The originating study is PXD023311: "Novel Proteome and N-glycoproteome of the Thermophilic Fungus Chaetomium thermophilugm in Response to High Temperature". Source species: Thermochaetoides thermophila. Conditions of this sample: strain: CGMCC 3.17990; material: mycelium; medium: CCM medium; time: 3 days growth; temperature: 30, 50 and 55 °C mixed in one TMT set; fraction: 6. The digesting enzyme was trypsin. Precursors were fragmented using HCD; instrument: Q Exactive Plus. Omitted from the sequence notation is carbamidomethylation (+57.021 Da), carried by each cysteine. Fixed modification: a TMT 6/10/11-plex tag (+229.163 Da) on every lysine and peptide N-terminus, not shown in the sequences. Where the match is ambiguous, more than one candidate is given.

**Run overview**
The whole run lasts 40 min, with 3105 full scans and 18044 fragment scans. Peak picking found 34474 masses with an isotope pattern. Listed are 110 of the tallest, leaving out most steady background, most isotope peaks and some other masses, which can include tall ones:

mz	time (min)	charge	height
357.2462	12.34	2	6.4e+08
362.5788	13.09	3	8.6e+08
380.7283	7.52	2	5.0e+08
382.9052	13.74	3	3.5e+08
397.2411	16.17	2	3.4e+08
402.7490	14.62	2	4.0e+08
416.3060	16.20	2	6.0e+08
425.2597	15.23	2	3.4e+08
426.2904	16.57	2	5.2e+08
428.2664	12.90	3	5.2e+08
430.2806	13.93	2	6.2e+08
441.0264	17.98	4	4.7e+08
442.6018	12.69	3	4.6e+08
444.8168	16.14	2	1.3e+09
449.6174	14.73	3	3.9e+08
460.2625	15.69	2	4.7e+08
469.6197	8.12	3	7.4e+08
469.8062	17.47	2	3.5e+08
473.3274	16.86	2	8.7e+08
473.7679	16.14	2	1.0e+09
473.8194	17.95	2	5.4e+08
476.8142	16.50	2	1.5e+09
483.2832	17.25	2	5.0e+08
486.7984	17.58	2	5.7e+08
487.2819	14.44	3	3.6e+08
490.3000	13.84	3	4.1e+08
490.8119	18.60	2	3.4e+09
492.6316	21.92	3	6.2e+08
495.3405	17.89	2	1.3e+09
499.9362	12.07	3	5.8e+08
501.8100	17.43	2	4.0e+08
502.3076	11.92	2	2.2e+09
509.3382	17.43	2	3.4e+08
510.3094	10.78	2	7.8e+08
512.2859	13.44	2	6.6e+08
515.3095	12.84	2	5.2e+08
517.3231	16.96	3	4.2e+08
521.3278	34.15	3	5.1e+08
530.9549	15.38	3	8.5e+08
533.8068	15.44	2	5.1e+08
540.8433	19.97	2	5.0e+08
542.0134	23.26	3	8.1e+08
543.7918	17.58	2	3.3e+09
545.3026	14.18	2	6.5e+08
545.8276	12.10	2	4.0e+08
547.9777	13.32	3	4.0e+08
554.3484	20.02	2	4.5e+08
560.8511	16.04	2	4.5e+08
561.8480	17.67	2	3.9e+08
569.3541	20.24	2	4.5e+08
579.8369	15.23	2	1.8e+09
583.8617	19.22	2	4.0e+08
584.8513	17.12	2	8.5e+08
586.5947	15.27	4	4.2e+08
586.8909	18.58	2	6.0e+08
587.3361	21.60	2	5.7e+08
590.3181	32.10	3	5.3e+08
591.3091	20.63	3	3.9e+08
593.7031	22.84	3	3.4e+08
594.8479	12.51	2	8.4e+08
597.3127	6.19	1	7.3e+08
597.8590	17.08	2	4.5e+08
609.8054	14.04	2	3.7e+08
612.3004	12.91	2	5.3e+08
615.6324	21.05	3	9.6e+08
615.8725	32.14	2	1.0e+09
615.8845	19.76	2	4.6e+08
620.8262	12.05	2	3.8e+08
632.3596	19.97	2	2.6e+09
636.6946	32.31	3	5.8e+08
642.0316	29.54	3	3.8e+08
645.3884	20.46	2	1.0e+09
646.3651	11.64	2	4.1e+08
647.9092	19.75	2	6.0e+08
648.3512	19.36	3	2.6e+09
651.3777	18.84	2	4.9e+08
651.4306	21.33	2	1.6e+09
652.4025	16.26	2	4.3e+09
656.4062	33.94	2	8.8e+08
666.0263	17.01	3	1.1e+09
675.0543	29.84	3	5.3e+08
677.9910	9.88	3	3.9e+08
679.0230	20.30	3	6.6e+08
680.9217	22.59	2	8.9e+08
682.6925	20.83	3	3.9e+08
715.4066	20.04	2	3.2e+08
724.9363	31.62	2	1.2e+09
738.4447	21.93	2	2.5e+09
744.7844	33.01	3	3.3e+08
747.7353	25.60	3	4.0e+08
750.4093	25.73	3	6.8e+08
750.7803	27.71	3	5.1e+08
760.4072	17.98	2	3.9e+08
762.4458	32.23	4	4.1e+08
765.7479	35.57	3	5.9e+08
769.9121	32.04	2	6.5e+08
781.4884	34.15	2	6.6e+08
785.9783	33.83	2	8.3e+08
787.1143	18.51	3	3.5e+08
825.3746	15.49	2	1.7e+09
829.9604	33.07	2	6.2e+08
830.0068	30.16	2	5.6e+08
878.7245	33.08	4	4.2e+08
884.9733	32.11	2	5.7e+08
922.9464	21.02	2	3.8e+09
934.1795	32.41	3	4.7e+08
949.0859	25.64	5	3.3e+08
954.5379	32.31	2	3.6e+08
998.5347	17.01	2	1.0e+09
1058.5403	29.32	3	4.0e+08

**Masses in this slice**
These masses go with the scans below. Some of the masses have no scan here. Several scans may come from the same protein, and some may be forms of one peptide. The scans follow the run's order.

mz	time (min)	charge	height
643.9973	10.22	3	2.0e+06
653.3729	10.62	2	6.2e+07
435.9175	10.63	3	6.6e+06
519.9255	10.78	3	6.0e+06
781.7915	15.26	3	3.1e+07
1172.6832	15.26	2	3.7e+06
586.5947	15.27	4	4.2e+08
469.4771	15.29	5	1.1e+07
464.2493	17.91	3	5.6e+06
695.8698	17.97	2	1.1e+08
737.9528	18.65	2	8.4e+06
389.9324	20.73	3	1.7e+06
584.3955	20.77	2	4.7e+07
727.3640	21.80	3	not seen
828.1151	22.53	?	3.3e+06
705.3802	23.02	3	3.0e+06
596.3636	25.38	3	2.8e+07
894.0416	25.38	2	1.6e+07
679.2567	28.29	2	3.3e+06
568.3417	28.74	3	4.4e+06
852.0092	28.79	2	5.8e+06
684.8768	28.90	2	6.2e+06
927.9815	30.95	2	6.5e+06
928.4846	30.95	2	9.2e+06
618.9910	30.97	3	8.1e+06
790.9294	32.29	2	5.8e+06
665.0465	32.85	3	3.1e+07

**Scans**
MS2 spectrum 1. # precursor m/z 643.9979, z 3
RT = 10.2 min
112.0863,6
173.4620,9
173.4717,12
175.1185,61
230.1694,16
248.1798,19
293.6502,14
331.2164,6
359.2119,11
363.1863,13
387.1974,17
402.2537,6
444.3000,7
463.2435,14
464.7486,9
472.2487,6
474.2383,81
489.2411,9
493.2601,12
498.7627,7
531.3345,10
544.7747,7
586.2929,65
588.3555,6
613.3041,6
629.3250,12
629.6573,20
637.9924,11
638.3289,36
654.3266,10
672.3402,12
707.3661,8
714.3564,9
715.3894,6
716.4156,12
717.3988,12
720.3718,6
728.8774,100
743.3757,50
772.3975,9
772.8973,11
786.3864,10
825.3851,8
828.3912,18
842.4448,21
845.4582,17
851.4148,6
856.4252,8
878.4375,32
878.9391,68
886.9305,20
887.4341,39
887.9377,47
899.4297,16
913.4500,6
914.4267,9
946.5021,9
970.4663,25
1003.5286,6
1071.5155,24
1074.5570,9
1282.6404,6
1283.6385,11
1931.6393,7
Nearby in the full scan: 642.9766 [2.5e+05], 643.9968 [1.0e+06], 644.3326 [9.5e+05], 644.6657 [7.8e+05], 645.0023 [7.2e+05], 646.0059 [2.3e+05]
Match: EDPTAVTAASQSRPDR, probability 0.90
Source protein: DUF3752 domain-containing protein (CTHT_0055040, G0SBW6, Chaetomium thermophilum)
Fragment assignments: immonium R-NH3 112.09, y(1) 175.12, whole tag 230.17, a(1) 331.22, b(1) 359.21, y(3) 387.20, b(2) 474.24, y(10)++ 544.77, y(5)-NH3 613.30, prec-H2O+++ 637.99, b(4)-H2O 654.33, b(4) 672.34, y(14)++ 728.88, b(5) 743.38, b(13)++ 772.40, b(13)++ M+1 772.90, y(15)++ 786.39, y(7)-NH3 828.39, b(6) 842.44, b(15)++ 878.44, y(8)-NH3 899.43, y(9)-NH3 970.47, y(10)-NH3 1071.52, b(11)-H2O 1282.64, b(11)-NH3 1283.64

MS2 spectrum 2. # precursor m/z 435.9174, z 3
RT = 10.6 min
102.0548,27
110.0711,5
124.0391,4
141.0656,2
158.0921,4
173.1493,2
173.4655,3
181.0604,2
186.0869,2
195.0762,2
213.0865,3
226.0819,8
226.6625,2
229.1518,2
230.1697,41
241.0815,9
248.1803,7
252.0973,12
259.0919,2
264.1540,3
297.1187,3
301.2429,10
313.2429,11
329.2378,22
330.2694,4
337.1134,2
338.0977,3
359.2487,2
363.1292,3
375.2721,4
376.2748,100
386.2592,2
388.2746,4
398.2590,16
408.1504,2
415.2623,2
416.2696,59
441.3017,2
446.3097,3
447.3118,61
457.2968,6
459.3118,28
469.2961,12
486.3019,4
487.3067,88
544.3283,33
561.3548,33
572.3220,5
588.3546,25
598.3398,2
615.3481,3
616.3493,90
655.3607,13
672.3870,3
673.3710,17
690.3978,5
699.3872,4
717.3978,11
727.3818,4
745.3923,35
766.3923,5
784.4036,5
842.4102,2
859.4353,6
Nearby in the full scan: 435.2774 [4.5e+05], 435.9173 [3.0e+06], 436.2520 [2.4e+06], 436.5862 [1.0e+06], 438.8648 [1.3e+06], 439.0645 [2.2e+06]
Match: VSAEENAK, probability 0.99
Source protein: L-arabinitol 4-dehydrogenase (CTHT_0073860, G0SHY8, Chaetomium thermophilum)
Fragment assignments: immonium E 102.05, internal NA-CO 158.09, internal NA 186.09, whole tag 230.17, internal EE-H2O 241.08, internal EE 259.09, a(1) 301.24, b(1) 329.24, y(1)-NH3 359.25, y(1) 376.27, a(2) 388.27, b(2)-H2O 398.26, b(2) 416.27, y(2) 447.31, a(3) 459.31, b(3)-H2O 469.30, b(3) 487.31, y(3)-NH3 544.33, y(3) 561.35, a(4) 588.35, b(4)-H2O 598.34, b(4) 616.35, y(4)-H2O 672.39, y(4)-NH3 673.37, y(4) 690.40, a(5) 717.40, b(5)-H2O 727.38, b(5) 745.39, b(6)-NH3 842.41, b(6) 859.44

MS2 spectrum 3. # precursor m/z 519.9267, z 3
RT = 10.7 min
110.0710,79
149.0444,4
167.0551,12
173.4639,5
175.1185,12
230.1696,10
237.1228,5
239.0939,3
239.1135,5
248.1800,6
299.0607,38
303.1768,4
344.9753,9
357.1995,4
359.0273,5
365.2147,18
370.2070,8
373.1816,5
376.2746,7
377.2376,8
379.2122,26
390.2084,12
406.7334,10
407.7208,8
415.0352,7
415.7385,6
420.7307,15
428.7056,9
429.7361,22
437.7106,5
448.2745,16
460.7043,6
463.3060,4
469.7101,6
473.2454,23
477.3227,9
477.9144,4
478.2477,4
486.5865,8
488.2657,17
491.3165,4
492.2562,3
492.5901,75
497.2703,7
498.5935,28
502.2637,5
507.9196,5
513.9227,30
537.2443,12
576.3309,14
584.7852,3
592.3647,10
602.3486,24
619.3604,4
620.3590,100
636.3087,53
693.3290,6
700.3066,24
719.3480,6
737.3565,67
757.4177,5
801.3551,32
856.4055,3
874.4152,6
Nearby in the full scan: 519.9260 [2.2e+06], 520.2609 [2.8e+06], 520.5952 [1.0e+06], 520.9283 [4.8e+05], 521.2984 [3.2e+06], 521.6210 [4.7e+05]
Match: FAATHTYM[+15.9949]SQR, probability 0.99
Source protein: L-arabinitol 4-dehydrogenase (CTHT_0073860, G0SHY8, Chaetomium thermophilum)
Fragment assignments: immonium H 110.07, y(1) 175.12, whole tag 230.17, internal TH 239.11, y(2) 303.18, b(5)-H2O++ 370.21, y(3)-NH3 373.18, b(1) 377.24, b(5)++ 379.21, y(3) 390.21, b(6)-H2O++ 420.73, b(6)++ 429.74, y(7)-CH4SO++ 437.71, b(2) 448.27, y(7)-H2O++ 460.70, y(7)++ 469.71, y(4)-CH4SO 473.25, a(3) 491.32, prec-CH4SO+++ 498.59, b(7)-H2O++ 502.26, prec-H2O+++ 513.92, y(4) 537.24, b(8)++ 584.79, a(4) 592.36, b(4)-H2O 602.35, b(4) 620.36, y(5)-CH4SO 636.31, y(5) 700.31, y(6)-CH4SO 737.36, b(5) 757.42, y(6) 801.36, y(7)-CH4SO 874.42

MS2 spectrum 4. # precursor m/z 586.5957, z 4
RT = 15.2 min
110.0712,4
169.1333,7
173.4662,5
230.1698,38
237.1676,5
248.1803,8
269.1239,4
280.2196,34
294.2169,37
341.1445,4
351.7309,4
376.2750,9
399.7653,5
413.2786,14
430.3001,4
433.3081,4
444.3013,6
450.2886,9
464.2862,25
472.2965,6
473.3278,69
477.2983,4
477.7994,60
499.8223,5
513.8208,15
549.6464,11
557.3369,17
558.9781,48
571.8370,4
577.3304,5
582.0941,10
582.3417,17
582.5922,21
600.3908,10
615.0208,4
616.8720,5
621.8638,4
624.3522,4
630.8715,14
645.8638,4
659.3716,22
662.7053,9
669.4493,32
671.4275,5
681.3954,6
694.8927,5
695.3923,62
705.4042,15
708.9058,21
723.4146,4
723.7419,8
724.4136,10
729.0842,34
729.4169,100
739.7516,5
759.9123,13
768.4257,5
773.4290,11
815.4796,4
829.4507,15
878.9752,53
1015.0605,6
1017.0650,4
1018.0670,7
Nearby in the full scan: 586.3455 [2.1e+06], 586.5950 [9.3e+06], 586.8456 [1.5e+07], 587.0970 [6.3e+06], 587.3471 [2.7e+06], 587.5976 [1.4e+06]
Match: KPNEVSFEERPVPK, probability 0.99
Source protein: L-arabinitol 4-dehydrogenase (CTHT_0073860, G0SHY8, Chaetomium thermophilum)
Fragment assignments: whole tag 230.17, y(2)++ 237.17, b(1)++ 294.22, internal PNE 341.14, y(1) 376.28, b(3)++ 399.77, y(5)++ 413.28, b(4)++ 464.29, y(2) 473.33, y(6)++ 477.80, b(5)++ 513.82, b(6)++ 557.34, b(10)+++ 558.98, prec-H2O++++ 582.09, prec-NH3++++ 582.34, prec-NH3++++ M+1 582.59, b(7)-H2O++ 621.86, b(12)+++ 624.35, b(7)++ 630.87, y(9)++ 659.37, y(4) 669.45, b(8)++ 695.39, y(10)++ 708.91, b(9)++ 759.91, y(11)++ 773.43, b(10)-NH3++ 829.45, y(13)++ 878.98

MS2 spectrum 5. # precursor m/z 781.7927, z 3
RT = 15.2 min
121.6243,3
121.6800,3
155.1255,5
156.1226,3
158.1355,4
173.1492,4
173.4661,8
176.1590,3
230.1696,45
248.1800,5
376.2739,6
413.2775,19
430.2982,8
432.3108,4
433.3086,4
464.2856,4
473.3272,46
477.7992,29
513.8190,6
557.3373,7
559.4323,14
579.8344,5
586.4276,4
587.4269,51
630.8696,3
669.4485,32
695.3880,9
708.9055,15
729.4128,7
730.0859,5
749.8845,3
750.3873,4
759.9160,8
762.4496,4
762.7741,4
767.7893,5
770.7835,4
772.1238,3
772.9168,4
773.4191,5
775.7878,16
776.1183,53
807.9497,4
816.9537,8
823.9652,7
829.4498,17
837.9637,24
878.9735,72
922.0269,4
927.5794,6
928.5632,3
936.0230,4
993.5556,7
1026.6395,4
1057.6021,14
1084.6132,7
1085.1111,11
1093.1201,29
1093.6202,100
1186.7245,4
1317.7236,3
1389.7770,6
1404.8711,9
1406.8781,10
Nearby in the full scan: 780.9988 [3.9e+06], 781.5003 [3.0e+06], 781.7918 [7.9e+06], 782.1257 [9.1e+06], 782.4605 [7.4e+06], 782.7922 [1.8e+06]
Same neutral mass as scan 4, in a different charge state and at about the same time. Recurring here: scan 4's y(1), y(2), y(4), y(5)++, y(6)++, y(10)++, y(11)++ and y(13)++.
Match: KPNEVSFEERPVPK, probability 0.99
Source protein: L-arabinitol 4-dehydrogenase (CTHT_0073860, G0SHY8, Chaetomium thermophilum)
Fragment assignments: whole tag 230.17, y(1) 376.27, y(5)++ 413.28, b(4)++ 464.29, y(2) 473.33, y(6)++ 477.80, b(5)++ 513.82, b(6)++ 557.34, a(1) 559.43, b(1) 587.43, b(7)++ 630.87, y(4) 669.45, b(8)++ 695.39, y(10)++ 708.91, b(9)++ 759.92, y(11)++ 773.42, prec-H2O+++ 775.79, prec-NH3+++ 776.12, b(10)-NH3++ 829.45, b(10)++ 837.96, y(13)++ 878.97, b(12)++ 936.02, b(5) 1026.64, y(9) 1317.72, b(8) 1389.78

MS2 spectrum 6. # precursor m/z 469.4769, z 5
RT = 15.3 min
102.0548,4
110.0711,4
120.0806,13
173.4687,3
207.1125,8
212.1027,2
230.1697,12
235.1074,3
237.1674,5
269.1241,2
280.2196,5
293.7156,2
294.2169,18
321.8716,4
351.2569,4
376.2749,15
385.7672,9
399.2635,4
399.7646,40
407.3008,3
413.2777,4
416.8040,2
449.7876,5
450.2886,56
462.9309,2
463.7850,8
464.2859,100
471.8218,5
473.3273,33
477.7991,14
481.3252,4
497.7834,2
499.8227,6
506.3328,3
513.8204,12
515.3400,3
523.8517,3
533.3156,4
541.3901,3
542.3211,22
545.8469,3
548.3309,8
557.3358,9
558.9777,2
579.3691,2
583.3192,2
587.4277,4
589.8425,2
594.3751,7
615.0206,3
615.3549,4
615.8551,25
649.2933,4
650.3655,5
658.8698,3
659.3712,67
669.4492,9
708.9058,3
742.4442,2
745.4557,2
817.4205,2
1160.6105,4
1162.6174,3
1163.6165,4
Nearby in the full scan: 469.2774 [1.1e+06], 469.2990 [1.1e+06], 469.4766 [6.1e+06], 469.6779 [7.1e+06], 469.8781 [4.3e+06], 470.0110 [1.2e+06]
Same neutral mass as scan 4, at another charge and at about the same time. The peaks in common include scan 4's y(1), y(2), y(2)++, y(4), y(5)++, y(6)++, y(9)++ and y(10)++.
Match: KPNEVSFEERPVPK, probability 0.99
Source protein: L-arabinitol 4-dehydrogenase (CTHT_0073860, G0SHY8, Chaetomium thermophilum)
Fragment assignments: immonium E 102.05, immonium F 120.08, internal SF-CO 207.11, internal PN 212.10, whole tag 230.17, internal SF 235.11, y(2)++ 237.17, b(1)++ 294.22, y(1) 376.27, b(3)++ 399.76, y(5)++ 413.28, b(4)++ 464.29, y(2) 473.33, y(6)++ 477.80, b(5)++ 513.82, y(7)-H2O++ 533.32, y(7)++ 542.32, b(6)-H2O++ 548.33, b(6)++ 557.34, b(10)+++ 558.98, b(1) 587.43, y(8)++ 615.86, y(9)-H2O++ 650.37, y(9)++ 659.37, y(4) 669.45, y(10)++ 708.91

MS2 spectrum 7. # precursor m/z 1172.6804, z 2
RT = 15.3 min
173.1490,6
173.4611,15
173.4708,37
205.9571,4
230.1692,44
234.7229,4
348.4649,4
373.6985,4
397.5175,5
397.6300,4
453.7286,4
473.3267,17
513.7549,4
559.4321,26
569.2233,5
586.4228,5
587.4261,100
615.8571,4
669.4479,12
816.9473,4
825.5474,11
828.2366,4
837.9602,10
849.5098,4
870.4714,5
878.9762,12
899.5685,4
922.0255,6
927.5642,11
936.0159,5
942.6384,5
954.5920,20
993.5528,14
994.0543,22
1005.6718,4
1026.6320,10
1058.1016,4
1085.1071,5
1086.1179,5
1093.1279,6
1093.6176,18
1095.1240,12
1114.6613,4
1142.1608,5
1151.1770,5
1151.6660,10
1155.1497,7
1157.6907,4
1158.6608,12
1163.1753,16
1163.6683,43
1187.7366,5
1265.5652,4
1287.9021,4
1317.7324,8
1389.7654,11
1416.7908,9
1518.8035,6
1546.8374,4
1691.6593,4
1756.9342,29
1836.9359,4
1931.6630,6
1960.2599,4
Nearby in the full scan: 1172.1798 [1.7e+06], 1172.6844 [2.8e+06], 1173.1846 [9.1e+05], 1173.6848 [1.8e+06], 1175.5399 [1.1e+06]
Match: KPNEVSFEERPVPK with an M+1 precursor, probability 0.99
Source protein: L-arabinitol 4-dehydrogenase (CTHT_0073860, G0SHY8, Chaetomium thermophilum)
Fragment assignments: whole tag 230.17, y(2) 473.33, a(1) 559.43, b(1) 587.43, y(8)++ 615.86, y(4) 669.45, y(5) 825.55, b(10)++ 837.96, y(13)++ 878.98, a(4) 899.57, b(4) 927.56, b(12)++ 936.02, y(6) 954.59, b(5) 1026.63, prec-H2O++ 1163.18, prec-NH3++ 1163.67, y(9) 1317.73, b(8) 1389.77, y(10) 1416.79, b(9) 1518.80, y(13) 1756.93

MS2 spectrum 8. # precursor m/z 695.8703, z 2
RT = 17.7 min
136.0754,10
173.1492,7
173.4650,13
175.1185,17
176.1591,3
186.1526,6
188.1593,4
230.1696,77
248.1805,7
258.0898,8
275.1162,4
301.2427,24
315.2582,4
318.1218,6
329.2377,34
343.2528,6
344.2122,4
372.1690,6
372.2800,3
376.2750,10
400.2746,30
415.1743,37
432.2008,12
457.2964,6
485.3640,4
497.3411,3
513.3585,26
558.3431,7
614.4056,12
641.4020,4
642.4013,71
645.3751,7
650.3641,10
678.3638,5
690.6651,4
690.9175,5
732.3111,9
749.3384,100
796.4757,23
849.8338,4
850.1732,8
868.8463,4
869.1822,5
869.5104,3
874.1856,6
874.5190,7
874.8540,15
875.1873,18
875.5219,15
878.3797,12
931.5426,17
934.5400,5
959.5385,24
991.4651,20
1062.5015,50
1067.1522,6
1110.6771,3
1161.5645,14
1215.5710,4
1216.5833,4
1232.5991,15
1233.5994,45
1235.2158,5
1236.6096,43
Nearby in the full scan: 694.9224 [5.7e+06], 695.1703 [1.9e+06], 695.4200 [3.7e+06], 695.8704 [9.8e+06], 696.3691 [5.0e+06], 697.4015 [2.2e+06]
Match: VALEPGYPCR, probability 0.99
Source protein: L-arabinitol 4-dehydrogenase (CTHT_0073860, G0SHY8, Chaetomium thermophilum)
Fragment assignments: immonium Y 136.08, y(1) 175.12, whole tag 230.17, internal PC 258.09, a(1) 301.24, y(2)-NH3 318.12, b(1) 329.24, a(2) 372.28, b(2) 400.27, y(3)-NH3 415.17, y(3) 432.20, a(3) 485.36, b(3) 513.36, a(4) 614.41, b(4) 642.40, y(6)-NH3 732.31, y(6) 749.34, b(6) 796.48, y(7) 878.38, a(7) 931.54, b(7) 959.54, y(8) 991.47, y(9) 1062.50

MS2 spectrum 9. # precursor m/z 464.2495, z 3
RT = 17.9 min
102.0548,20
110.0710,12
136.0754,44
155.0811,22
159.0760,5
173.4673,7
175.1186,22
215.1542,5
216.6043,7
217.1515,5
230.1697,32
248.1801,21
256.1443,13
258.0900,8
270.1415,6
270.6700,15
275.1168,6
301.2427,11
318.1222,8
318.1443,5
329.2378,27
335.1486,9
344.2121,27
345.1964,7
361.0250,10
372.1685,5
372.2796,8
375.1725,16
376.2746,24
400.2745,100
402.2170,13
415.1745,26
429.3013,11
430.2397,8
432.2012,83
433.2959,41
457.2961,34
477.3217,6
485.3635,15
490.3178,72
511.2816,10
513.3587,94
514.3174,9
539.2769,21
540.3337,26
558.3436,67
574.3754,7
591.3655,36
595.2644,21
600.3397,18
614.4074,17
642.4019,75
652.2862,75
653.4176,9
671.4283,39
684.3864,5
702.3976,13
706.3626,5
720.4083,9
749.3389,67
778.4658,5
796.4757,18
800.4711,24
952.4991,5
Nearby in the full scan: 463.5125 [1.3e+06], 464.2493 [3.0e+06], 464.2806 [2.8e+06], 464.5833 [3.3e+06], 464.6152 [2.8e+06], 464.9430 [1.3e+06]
Same neutral mass as scan 8, in a different charge state and at about the same time. The peaks in common include that scan's b(1), b(2), b(3), b(4), b(6), y(1), y(3) and y(6).
Match: VALEPGYPCR, probability 0.99
Source protein: L-arabinitol 4-dehydrogenase (CTHT_0073860, G0SHY8, Chaetomium thermophilum)
Fragment assignments: immonium E 102.05, immonium Y 136.08, internal PG 155.08, y(1) 175.12, y(3)++ 216.60, whole tag 230.17, internal PC 258.09, a(1) 301.24, y(2)-NH3 318.12, internal PGY 318.14, b(1) 329.24, y(2) 335.15, a(2) 372.28, y(6)++ 375.17, b(2) 400.27, y(3)-NH3 415.17, y(3) 432.20, a(3) 485.36, b(3) 513.36, y(4) 595.26, a(4) 614.41, b(4) 642.40, y(5) 652.29, y(6) 749.34, b(6)-H2O 778.47, b(6) 796.48
Further peaks fit a co-eluting peptide: NITLETGGK [z=3] - y(1) 376.27, y(2) 433.30, b(2) 457.30, y(3) 490.32, b(3) 558.34, y(4) 591.37, b(4) 671.43, y(5) 720.41, b(5) 800.47

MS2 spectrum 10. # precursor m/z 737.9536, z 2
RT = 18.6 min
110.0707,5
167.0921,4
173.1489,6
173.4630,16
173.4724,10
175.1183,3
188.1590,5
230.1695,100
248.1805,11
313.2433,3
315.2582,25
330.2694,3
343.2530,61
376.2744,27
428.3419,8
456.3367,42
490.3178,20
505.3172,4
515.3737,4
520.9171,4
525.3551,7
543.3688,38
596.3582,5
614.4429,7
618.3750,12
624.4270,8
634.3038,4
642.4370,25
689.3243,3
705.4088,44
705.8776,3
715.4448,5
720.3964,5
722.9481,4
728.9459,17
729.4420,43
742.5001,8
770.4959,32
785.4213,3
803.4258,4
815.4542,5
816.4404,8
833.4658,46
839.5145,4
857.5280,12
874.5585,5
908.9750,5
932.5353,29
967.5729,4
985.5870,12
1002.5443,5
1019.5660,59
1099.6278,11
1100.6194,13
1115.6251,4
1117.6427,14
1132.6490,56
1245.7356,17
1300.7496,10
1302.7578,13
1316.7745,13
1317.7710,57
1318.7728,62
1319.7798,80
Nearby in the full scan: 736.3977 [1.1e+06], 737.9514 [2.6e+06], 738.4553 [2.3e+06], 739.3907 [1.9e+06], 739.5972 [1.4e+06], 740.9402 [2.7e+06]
Match: LLSVQSQNK, probability 0.99
Source protein: Clathrin heavy chain (CTHT_0072960, G0SHQ1, Chaetomium thermophilum)
Fragment assignments: whole tag 230.17, a(1) 315.26, b(1) 343.25, y(1) 376.27, a(2) 428.34, b(2) 456.34, y(2) 490.32, a(3) 515.37, b(3)-H2O 525.36, b(3) 543.37, a(4) 614.44, y(3) 618.38, b(4)-H2O 624.43, b(4) 642.44, y(4) 705.41, prec-H2O++ 728.95, prec-NH3++ 729.44, a(5) 742.50, b(5) 770.50, y(5)-H2O 815.45, y(5)-NH3 816.44, y(5) 833.47, b(6)-H2O 839.51, b(6) 857.53, y(6) 932.54, b(7)-H2O 967.57, b(7) 985.59, y(7)-NH3 1002.54, y(7) 1019.57, b(8) 1099.63, y(8)-NH3 1115.63, y(8) 1132.65

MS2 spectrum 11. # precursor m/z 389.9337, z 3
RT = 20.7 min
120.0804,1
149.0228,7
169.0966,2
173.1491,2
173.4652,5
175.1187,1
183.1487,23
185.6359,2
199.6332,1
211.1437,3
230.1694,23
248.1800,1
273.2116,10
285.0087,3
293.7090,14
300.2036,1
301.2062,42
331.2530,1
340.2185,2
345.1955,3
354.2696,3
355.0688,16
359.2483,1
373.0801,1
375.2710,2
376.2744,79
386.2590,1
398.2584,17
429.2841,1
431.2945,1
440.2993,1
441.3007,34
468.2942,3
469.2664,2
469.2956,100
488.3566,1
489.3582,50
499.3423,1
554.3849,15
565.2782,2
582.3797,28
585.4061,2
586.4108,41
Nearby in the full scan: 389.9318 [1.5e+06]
Match: APALPIK, probability 0.99
Source protein: Clathrin heavy chain (CTHT_0072960, G0SHQ1, Chaetomium thermophilum)
Fragment assignments: internal PA 169.10, internal LP-CO 183.15, internal LP 211.14, whole tag 230.17, a(1) 273.21, y(3)++ 293.71, b(1) 301.21, y(1)-NH3 359.25, y(1) 376.27, b(2) 398.26, a(3) 441.30, b(3) 469.30, y(2) 489.36, a(4) 554.38, b(4) 582.38, y(3) 586.41

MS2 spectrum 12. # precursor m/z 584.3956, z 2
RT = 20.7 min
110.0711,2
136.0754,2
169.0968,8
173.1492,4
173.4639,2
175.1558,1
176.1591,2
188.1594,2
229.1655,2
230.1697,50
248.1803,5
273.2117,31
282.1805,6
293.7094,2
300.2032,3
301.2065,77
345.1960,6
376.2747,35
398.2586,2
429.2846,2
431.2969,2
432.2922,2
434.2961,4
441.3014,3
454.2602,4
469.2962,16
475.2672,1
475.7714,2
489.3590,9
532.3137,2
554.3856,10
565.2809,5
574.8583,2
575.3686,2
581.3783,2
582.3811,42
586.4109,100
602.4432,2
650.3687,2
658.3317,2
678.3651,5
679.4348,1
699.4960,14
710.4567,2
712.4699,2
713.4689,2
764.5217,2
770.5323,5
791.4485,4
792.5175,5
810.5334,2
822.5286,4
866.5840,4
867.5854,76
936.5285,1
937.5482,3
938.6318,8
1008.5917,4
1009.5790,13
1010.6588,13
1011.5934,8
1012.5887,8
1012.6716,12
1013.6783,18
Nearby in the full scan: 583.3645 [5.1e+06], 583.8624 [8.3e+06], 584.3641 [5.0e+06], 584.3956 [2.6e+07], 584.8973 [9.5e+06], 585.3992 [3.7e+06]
The same neutral mass as scan 11, in a different charge state and at about the same time. The peaks in common include that scan's b(1), b(2), b(3), b(4), y(1), y(2) and y(3).
Match: APALPIK, probability 0.99
Source protein: Clathrin heavy chain (CTHT_0072960, G0SHQ1, Chaetomium thermophilum)
Fragment assignments: internal PA 169.10, whole tag 230.17, a(1) 273.21, internal PAL 282.18, b(1) 301.21, y(1) 376.27, b(2) 398.26, y(6)++ 434.30, a(3) 441.30, b(3) 469.30, y(2) 489.36, a(4) 554.39, b(4) 582.38, y(3) 586.41, b(5) 679.43, y(4) 699.50, a(6) 764.52, y(5) 770.53, b(6) 792.52, y(6) 867.59

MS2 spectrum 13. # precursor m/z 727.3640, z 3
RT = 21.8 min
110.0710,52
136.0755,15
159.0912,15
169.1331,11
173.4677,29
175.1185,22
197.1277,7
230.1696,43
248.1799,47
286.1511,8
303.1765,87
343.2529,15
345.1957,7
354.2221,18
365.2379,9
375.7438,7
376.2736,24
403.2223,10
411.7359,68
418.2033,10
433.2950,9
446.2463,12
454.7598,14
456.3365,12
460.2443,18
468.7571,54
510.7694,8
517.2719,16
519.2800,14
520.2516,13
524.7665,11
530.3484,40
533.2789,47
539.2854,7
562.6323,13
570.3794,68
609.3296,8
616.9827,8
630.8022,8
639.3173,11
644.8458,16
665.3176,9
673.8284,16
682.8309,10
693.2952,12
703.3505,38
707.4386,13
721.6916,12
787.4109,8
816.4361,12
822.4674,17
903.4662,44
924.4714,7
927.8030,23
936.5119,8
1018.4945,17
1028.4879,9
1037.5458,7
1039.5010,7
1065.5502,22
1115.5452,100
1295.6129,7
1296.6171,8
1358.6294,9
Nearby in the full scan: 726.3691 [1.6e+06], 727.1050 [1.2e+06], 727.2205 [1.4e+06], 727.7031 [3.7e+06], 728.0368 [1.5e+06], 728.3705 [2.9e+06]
Match: IINHDNEPDSLWVDQR, probability 0.90
Source protein: DUF7728 domain-containing protein (CTHT_0013030, G0S1B7, Chaetomium thermophilum)
Fragment assignments: immonium H 110.07, immonium W 159.09, y(1) 175.12, whole tag 230.17, y(2)-NH3 286.15, y(2) 303.18, b(1) 343.25, b(4)++ 354.22, b(5)-NH3++ 403.22, b(5)++ 411.74, y(3) 418.20, b(2) 456.34, b(6)-NH3++ 460.24, b(6)++ 468.76, y(4) 517.27, b(7)-NH3++ 524.77, b(7)++ 533.28, b(3) 570.38, b(9)-NH3++ 630.80, b(9)++ 639.32, b(10)-H2O++ 673.83, b(10)++ 682.83, y(5) 703.35, b(4) 707.44, prec-NH3+++ 721.69, y(6) 816.44, b(5) 822.47, y(7) 903.47, b(6) 936.51, y(8) 1018.49, b(7) 1065.55, y(9) 1115.55, y(11) 1358.63

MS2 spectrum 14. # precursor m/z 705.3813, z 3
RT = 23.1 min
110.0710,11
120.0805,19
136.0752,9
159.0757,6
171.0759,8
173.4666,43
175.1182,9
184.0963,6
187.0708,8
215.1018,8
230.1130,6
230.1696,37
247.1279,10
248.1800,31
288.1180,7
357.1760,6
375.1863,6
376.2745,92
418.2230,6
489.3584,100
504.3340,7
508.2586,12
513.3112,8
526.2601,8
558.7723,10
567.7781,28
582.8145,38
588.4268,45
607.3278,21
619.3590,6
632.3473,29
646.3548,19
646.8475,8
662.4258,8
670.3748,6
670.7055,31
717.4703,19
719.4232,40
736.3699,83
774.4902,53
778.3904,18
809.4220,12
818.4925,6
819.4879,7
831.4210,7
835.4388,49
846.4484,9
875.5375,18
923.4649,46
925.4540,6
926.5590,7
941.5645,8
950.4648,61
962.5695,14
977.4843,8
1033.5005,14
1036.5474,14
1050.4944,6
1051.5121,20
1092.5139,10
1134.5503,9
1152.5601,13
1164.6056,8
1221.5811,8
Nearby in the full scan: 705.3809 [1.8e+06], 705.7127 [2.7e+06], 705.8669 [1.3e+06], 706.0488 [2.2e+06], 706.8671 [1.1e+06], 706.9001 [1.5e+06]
Match: YDVEVDTTSTGEVLK, probability 0.99
Source protein: Ubiquitin carboxyl-terminal hydrolase (CTHT_0011600, G0S0X7, Chaetomium thermophilum)
Fragment assignments: immonium Y 136.08, internal TG 159.08, internal GE 187.07, internal DV 215.10, whole tag 230.17, internal TGE 288.12, y(1) 376.27, y(2) 489.36, b(2) 508.26, y(3) 588.43, b(3) 607.33, y(4) 717.47, b(4) 736.37, y(5) 774.49, b(5) 835.44, y(6) 875.54, b(6) 950.46, y(7) 962.57, b(7)-H2O 1033.50, b(7) 1051.51, b(8)-H2O 1134.55, b(8) 1152.56, b(9)-H2O 1221.58

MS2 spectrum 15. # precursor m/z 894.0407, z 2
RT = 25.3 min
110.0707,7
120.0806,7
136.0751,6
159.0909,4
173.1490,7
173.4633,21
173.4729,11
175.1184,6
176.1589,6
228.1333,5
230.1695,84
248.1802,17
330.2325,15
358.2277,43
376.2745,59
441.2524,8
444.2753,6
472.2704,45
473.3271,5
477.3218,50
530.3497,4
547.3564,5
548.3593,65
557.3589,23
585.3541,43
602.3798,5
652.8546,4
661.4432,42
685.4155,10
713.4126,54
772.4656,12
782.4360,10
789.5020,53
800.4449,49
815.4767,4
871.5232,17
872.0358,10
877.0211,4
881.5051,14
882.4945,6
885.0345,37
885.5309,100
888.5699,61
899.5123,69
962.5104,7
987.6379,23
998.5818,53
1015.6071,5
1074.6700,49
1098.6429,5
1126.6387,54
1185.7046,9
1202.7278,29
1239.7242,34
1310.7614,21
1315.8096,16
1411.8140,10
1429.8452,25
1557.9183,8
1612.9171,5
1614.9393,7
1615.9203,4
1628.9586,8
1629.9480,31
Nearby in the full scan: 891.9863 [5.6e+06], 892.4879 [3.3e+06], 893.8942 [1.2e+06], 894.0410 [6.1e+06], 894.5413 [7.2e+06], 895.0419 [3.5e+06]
Match: QNLQSVVQIATK, probability 0.99
Source protein: Clathrin heavy chain (CTHT_0072960, G0SHQ1, Chaetomium thermophilum)
Fragment assignments: internal NL 228.13, whole tag 230.17, a(1) 330.23, b(1) 358.23, y(1) 376.27, a(2) 444.28, b(2) 472.27, y(2) 477.32, y(3)-H2O 530.35, y(3) 548.36, a(3) 557.36, b(3) 585.35, y(4) 661.44, a(4) 685.42, b(4) 713.41, b(5)-H2O 782.44, y(5) 789.50, b(5) 800.44, a(6) 871.52, b(6)-H2O 881.51, b(6)-NH3 882.49, prec-H2O++ 885.03, prec-NH3++ 885.53, y(6) 888.57, b(6) 899.51, y(7) 987.64, b(7) 998.58, y(8) 1074.67, a(8) 1098.64, b(8) 1126.64, y(9)-NH3 1185.70, y(9) 1202.73, b(9) 1239.72, b(10) 1310.76, y(10) 1315.81, b(11) 1411.81, y(11) 1429.85

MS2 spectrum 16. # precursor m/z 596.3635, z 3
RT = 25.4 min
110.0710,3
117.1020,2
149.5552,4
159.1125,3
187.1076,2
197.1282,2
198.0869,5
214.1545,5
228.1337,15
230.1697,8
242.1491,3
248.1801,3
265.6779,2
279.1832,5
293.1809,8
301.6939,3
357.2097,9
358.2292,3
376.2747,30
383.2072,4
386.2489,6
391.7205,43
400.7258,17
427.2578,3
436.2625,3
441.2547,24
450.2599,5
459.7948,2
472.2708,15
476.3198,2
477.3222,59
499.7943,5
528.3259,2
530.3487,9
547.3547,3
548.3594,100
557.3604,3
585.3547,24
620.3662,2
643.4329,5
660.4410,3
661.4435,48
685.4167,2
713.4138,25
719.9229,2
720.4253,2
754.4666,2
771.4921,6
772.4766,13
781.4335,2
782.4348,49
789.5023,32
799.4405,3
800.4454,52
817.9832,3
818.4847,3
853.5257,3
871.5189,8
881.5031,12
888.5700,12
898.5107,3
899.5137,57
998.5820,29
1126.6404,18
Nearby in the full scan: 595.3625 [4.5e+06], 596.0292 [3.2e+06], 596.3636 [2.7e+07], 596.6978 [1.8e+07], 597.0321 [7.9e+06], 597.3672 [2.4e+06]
Same neutral mass as scan 15, at another charge and at about the same time. The peaks in common include that scan's b(7), b(8), y(1), y(2), y(3), y(4), y(5) and y(6).
Match: QNLQSVVQIATK, probability 0.99
Source protein: Clathrin heavy chain (CTHT_0072960, G0SHQ1, Chaetomium thermophilum)
Fragment assignments: internal SV-CO 159.11, internal SV 187.11, internal LQ-CO 214.15, internal NL 228.13, whole tag 230.17, internal LQ 242.15, y(3)-H2O++ 265.68, b(1) 358.23, y(1) 376.27, y(5)-H2O++ 386.25, b(2) 472.27, y(2) 477.32, y(3)-H2O 530.35, y(3) 548.36, a(3) 557.36, b(3) 585.35, y(4)-H2O 643.43, y(4) 661.44, a(4) 685.42, b(4) 713.41, y(5)-H2O 771.49, y(5)-NH3 772.48, b(5)-H2O 782.43, y(5) 789.50, b(5) 800.45, a(6) 871.52, b(6)-H2O 881.50, y(6) 888.57, b(6) 899.51, b(7) 998.58, b(8) 1126.64

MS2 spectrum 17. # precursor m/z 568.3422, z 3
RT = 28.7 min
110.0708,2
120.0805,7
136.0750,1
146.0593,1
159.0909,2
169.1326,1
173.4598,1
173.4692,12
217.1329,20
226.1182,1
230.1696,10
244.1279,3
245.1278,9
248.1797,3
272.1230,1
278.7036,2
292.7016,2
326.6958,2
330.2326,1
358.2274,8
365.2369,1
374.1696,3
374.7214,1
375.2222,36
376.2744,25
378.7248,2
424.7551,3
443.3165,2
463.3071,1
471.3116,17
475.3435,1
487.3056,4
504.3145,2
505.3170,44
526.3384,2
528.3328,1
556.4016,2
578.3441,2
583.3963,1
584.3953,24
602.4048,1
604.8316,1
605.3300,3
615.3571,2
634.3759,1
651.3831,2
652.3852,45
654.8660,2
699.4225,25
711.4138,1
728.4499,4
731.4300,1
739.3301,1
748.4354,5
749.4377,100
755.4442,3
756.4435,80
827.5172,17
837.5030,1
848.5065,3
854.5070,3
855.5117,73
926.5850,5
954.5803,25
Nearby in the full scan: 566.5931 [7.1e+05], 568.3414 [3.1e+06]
Match: QLIN[+0.9840]GVVPFEK, probability 0.99
Source protein: L-arabinitol 4-dehydrogenase (CTHT_0073860, G0SHY8, Chaetomium thermophilum)
Fragment assignments: immonium F 120.08, internal PF-CO 217.13, whole tag 230.17, internal PF 245.13, internal N[+0.9840]GV 272.12, y(3)++ 326.70, a(1) 330.23, b(1) 358.23, internal PFE 374.17, y(4)++ 375.22, y(1) 376.27, y(5)++ 424.76, a(2) 443.32, b(2) 471.31, y(2)-H2O 487.31, y(2) 505.32, a(3) 556.40, b(3) 584.40, y(3)-H2O 634.38, y(3) 652.39, b(4) 699.42, a(5) 728.45, y(4)-H2O 731.43, y(4) 749.44, b(5) 756.44, a(6) 827.52, b(6)-H2O 837.50, y(5) 848.51, b(6) 855.51, a(7) 926.59, b(7) 954.58

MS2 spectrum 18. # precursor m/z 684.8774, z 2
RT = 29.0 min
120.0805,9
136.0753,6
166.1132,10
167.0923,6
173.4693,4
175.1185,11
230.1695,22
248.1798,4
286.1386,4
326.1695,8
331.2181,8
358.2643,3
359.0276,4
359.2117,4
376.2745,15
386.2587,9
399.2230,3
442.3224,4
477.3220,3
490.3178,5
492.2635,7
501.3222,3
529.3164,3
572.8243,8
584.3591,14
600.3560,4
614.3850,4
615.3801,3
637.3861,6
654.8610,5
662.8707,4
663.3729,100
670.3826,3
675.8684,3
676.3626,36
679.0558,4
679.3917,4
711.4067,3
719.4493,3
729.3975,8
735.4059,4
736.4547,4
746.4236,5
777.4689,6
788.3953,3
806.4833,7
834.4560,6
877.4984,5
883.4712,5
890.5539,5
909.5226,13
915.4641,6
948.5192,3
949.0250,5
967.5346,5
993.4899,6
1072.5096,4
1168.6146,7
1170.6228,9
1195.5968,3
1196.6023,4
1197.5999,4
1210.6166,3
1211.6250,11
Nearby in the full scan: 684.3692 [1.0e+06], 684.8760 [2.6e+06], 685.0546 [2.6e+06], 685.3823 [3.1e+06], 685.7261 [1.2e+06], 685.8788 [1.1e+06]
Match: FDWSLDK, probability 0.70
Source protein: Uncharacterized protein (CTHT_0066800, G0SGL9, Chaetomium thermophilum), if the peptide is right
Fragment assignments: immonium F 120.08, whole tag 230.17, y(1)-H2O 358.26, y(1) 376.27, b(2) 492.26, prec-H2O++ 675.87, prec-NH3++ 676.36, y(5) 877.50, b(6) 993.49

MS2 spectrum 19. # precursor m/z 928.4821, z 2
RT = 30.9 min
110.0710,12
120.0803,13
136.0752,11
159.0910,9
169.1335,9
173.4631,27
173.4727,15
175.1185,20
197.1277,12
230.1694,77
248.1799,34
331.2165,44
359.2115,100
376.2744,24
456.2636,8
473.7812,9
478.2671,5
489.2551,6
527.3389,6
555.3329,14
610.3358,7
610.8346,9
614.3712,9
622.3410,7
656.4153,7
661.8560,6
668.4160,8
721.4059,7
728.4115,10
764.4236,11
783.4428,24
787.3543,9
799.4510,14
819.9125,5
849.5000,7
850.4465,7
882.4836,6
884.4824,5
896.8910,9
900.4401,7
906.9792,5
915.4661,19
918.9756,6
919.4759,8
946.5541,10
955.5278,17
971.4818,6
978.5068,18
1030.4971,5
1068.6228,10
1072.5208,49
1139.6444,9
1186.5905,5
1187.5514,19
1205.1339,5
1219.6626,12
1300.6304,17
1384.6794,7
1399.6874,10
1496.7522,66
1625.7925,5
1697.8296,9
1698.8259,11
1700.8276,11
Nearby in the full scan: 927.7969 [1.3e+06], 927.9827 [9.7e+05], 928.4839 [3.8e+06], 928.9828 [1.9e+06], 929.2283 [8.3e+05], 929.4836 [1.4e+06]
Match: EPVIDTALAFCYAR with an M+1 precursor, probability 0.99
Source protein: Clathrin heavy chain (CTHT_0072960, G0SHQ1, Chaetomium thermophilum)
Fragment assignments: immonium F 120.08, immonium Y 136.08, internal PV-CO 169.13, y(1) 175.12, internal PV 197.13, whole tag 230.17, a(1) 331.22, b(1) 359.21, b(2) 456.26, a(3) 527.34, b(3) 555.33, b(4) 668.42, b(5) 783.44, y(6) 787.35, b(6) 884.48, y(7) 900.44, prec-H2O++ 918.98, prec-NH3++ 919.48, b(7) 955.53, y(8) 971.48, y(9) 1072.52, b(9) 1139.64, y(10) 1187.55, y(11) 1300.63, y(12) 1399.69, y(13) 1496.75

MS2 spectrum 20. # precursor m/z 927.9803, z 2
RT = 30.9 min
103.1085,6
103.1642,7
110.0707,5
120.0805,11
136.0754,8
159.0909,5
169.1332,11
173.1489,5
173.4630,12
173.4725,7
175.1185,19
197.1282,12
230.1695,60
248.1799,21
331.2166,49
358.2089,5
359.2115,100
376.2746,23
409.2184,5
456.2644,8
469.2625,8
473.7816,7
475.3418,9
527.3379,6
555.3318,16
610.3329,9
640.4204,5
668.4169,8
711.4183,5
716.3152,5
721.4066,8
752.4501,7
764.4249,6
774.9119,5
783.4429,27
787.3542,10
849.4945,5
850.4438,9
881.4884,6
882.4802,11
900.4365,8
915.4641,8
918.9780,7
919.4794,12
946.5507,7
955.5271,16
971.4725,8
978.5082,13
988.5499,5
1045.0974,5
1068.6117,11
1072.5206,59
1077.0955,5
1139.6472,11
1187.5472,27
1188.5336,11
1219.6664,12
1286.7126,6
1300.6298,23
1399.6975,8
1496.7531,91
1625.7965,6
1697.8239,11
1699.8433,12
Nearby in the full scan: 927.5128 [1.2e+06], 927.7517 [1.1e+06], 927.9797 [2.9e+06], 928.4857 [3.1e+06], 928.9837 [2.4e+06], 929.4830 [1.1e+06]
Match: EPVIDTALAFCYAR, probability 0.99
Source protein: Clathrin heavy chain (CTHT_0072960, G0SHQ1, Chaetomium thermophilum)
Fragment assignments: immonium F 120.08, immonium Y 136.08, internal PV-CO 169.13, y(1) 175.12, internal PV 197.13, whole tag 230.17, a(1) 331.22, b(1) 359.21, y(3) 409.22, b(2) 456.26, a(3) 527.34, b(3) 555.33, a(4) 640.42, b(4) 668.42, y(5) 716.32, b(5) 783.44, y(6) 787.35, y(7) 900.44, prec-H2O++ 918.98, prec-H2O++ M+1 919.48, b(7) 955.53, y(8) 971.47, b(8) 1068.61, y(9) 1072.52, b(9) 1139.65, y(10) 1187.55, b(10) 1286.71, y(11) 1300.63, y(12) 1399.70, y(13) 1496.75

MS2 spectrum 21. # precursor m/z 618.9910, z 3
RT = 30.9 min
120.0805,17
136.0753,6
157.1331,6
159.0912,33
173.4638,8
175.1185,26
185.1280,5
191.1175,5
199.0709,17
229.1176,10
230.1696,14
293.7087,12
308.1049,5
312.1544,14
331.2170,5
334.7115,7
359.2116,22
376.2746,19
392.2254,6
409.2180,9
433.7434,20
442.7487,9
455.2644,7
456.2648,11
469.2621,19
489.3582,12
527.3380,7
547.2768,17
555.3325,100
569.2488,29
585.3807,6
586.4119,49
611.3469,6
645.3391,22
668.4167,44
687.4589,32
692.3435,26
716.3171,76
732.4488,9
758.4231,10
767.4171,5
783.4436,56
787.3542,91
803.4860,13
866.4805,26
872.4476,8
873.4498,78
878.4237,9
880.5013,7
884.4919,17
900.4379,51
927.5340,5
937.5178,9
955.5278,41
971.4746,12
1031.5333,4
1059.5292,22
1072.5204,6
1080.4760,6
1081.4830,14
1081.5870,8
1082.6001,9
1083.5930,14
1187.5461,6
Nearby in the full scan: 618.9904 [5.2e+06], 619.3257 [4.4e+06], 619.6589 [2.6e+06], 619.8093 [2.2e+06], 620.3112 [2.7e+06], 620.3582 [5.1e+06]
Same neutral mass as scan 20, in a different charge state and at about the same time. Shared peaks include scan 20's y(1), y(3), y(5), y(6), y(7), y(8), y(9) and y(10).
Match: EPVIDTALAFCYAR, probability 0.99
Source protein: Clathrin heavy chain (CTHT_0072960, G0SHQ1, Chaetomium thermophilum)
Fragment assignments: immonium F 120.08, immonium Y 136.08, internal AL-CO 157.13, y(1) 175.12, internal AL 185.13, internal ID 229.12, whole tag 230.17, internal FC 308.10, a(1) 331.22, b(1) 359.21, y(3) 409.22, b(2) 456.26, a(3) 527.34, b(3) 555.33, y(4) 569.25, b(4) 668.42, y(5) 716.32, b(5) 783.44, y(6) 787.35, b(6)-H2O 866.48, b(6) 884.49, y(7) 900.44, a(7) 927.53, b(7)-H2O 937.52, b(7) 955.53, y(8) 971.47, y(9) 1072.52, y(10) 1187.55

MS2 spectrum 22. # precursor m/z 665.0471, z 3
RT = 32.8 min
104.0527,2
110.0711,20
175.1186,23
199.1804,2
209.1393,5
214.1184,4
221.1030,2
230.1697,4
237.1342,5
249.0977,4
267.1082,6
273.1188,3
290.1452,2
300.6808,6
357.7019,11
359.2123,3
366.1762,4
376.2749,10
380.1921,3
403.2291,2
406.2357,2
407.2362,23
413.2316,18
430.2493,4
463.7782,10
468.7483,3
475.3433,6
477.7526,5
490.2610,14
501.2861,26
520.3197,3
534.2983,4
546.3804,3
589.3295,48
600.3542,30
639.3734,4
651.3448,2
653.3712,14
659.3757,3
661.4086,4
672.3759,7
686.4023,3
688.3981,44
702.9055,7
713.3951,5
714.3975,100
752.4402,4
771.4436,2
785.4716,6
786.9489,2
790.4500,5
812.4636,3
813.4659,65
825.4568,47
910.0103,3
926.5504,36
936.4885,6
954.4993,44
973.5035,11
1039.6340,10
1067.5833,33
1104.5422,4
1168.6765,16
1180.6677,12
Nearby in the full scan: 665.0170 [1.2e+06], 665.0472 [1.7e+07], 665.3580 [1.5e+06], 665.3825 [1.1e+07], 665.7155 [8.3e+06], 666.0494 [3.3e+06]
Match: EAAVNVLIEHVVSIDR, probability 0.99
Source protein: Clathrin heavy chain (CTHT_0072960, G0SHQ1, Chaetomium thermophilum)
Fragment assignments: immonium H 110.07, y(1) 175.12, internal HV-CO 209.14, internal VN 214.12, whole tag 230.17, internal HV 237.13, internal EH-H2O 249.10, internal EH 267.11, y(2)-NH3 273.12, y(2) 290.15, b(1) 359.21, internal EHV 366.18, internal IEH 380.19, y(3) 403.23, y(7)++ 413.23, b(2) 430.25, y(8)-H2O++ 468.75, y(8)++ 477.75, y(4) 490.26, b(3) 501.29, y(9)++ 534.30, y(5) 589.33, b(4) 600.35, b(10)++ 653.37, prec-NH3+++ 659.38, a(5) 686.40, y(6) 688.40, b(11)++ 702.91, b(5) 714.40, b(12)++ 752.44, a(6) 785.47, b(13)-H2O++ 786.95, b(6) 813.47, y(7) 825.46, b(15)++ 910.01, b(7) 926.55, y(8)-H2O 936.49, y(8) 954.50, b(8) 1039.63, y(9) 1067.58, b(9) 1168.68, y(10) 1180.67

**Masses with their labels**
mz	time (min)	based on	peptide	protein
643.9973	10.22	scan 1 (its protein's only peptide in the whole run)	EDPTAVTAASQSRPDR	DUF3752 domain-containing protein (G0SBW6) (rests on one peptide)
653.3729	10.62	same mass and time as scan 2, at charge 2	VSAEENAK	L-arabinitol 4-dehydrogenase (G0SHY8)
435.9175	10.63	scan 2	VSAEENAK	L-arabinitol 4-dehydrogenase (G0SHY8)
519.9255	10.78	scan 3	FAATHTYM[+15.9949]SQR	L-arabinitol 4-dehydrogenase (G0SHY8)
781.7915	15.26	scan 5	KPNEVSFEERPVPK	L-arabinitol 4-dehydrogenase (G0SHY8)
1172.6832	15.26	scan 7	KPNEVSFEERPVPK with an M+1 precursor	L-arabinitol 4-dehydrogenase (G0SHY8)
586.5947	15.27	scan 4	KPNEVSFEERPVPK	L-arabinitol 4-dehydrogenase (G0SHY8)
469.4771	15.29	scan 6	KPNEVSFEERPVPK	L-arabinitol 4-dehydrogenase (G0SHY8)
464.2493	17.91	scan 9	VALEPGYPCR	L-arabinitol 4-dehydrogenase (G0SHY8)
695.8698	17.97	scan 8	VALEPGYPCR	L-arabinitol 4-dehydrogenase (G0SHY8)
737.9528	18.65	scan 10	LLSVQSQNK	Clathrin heavy chain (G0SHQ1)
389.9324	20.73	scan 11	APALPIK	Clathrin heavy chain (G0SHQ1)
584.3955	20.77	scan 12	APALPIK	Clathrin heavy chain (G0SHQ1)
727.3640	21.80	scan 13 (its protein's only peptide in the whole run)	IINHDNEPDSLWVDQR	DUF7728 domain-containing protein (G0S1B7) (rests on one peptide)
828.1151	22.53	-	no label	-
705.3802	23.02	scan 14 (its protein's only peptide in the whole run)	YDVEVDTTSTGEVLK	Ubiquitin carboxyl-terminal hydrolase (G0S0X7) (rests on one peptide)
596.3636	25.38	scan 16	QNLQSVVQIATK	Clathrin heavy chain (G0SHQ1)
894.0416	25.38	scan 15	QNLQSVVQIATK	Clathrin heavy chain (G0SHQ1)
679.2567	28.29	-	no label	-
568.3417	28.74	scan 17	QLIN[+0.9840]GVVPFEK	L-arabinitol 4-dehydrogenase (G0SHY8)
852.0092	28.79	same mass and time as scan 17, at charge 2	QLIN[+0.9840]GVVPFEK	L-arabinitol 4-dehydrogenase (G0SHY8)
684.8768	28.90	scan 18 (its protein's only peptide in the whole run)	FDWSLDK (uncertain)	Uncharacterized protein (G0SGL9), if the peptide is right (rests on one peptide)
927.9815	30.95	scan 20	EPVIDTALAFCYAR	Clathrin heavy chain (G0SHQ1)
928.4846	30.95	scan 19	EPVIDTALAFCYAR with an M+1 precursor	Clathrin heavy chain (G0SHQ1)
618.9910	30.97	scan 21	EPVIDTALAFCYAR	Clathrin heavy chain (G0SHQ1)
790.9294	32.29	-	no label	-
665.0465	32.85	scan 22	EAAVNVLIEHVVSIDR	Clathrin heavy chain (G0SHQ1)

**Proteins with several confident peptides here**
- Scans 2, 3, 4, 5, 6, 7, 8, 9 and 17: 5 peptides of L-arabinitol 4-dehydrogenase (CTHT_0073860, G0SHY8, Chaetomium thermophilum). These scans cover residues 14-27, 91-100, 215-233 and 322-332 of its 383 residues.
- Scans 10, 11, 12, 15, 16, 19, 20, 21 and 22: 5 peptides of Clathrin heavy chain (CTHT_0072960, G0SHQ1, Chaetomium thermophilum). These scans cover residues 2-8, 684-695, 1087-1102, 1174-1187 and 1460-1468 of its 1682 residues.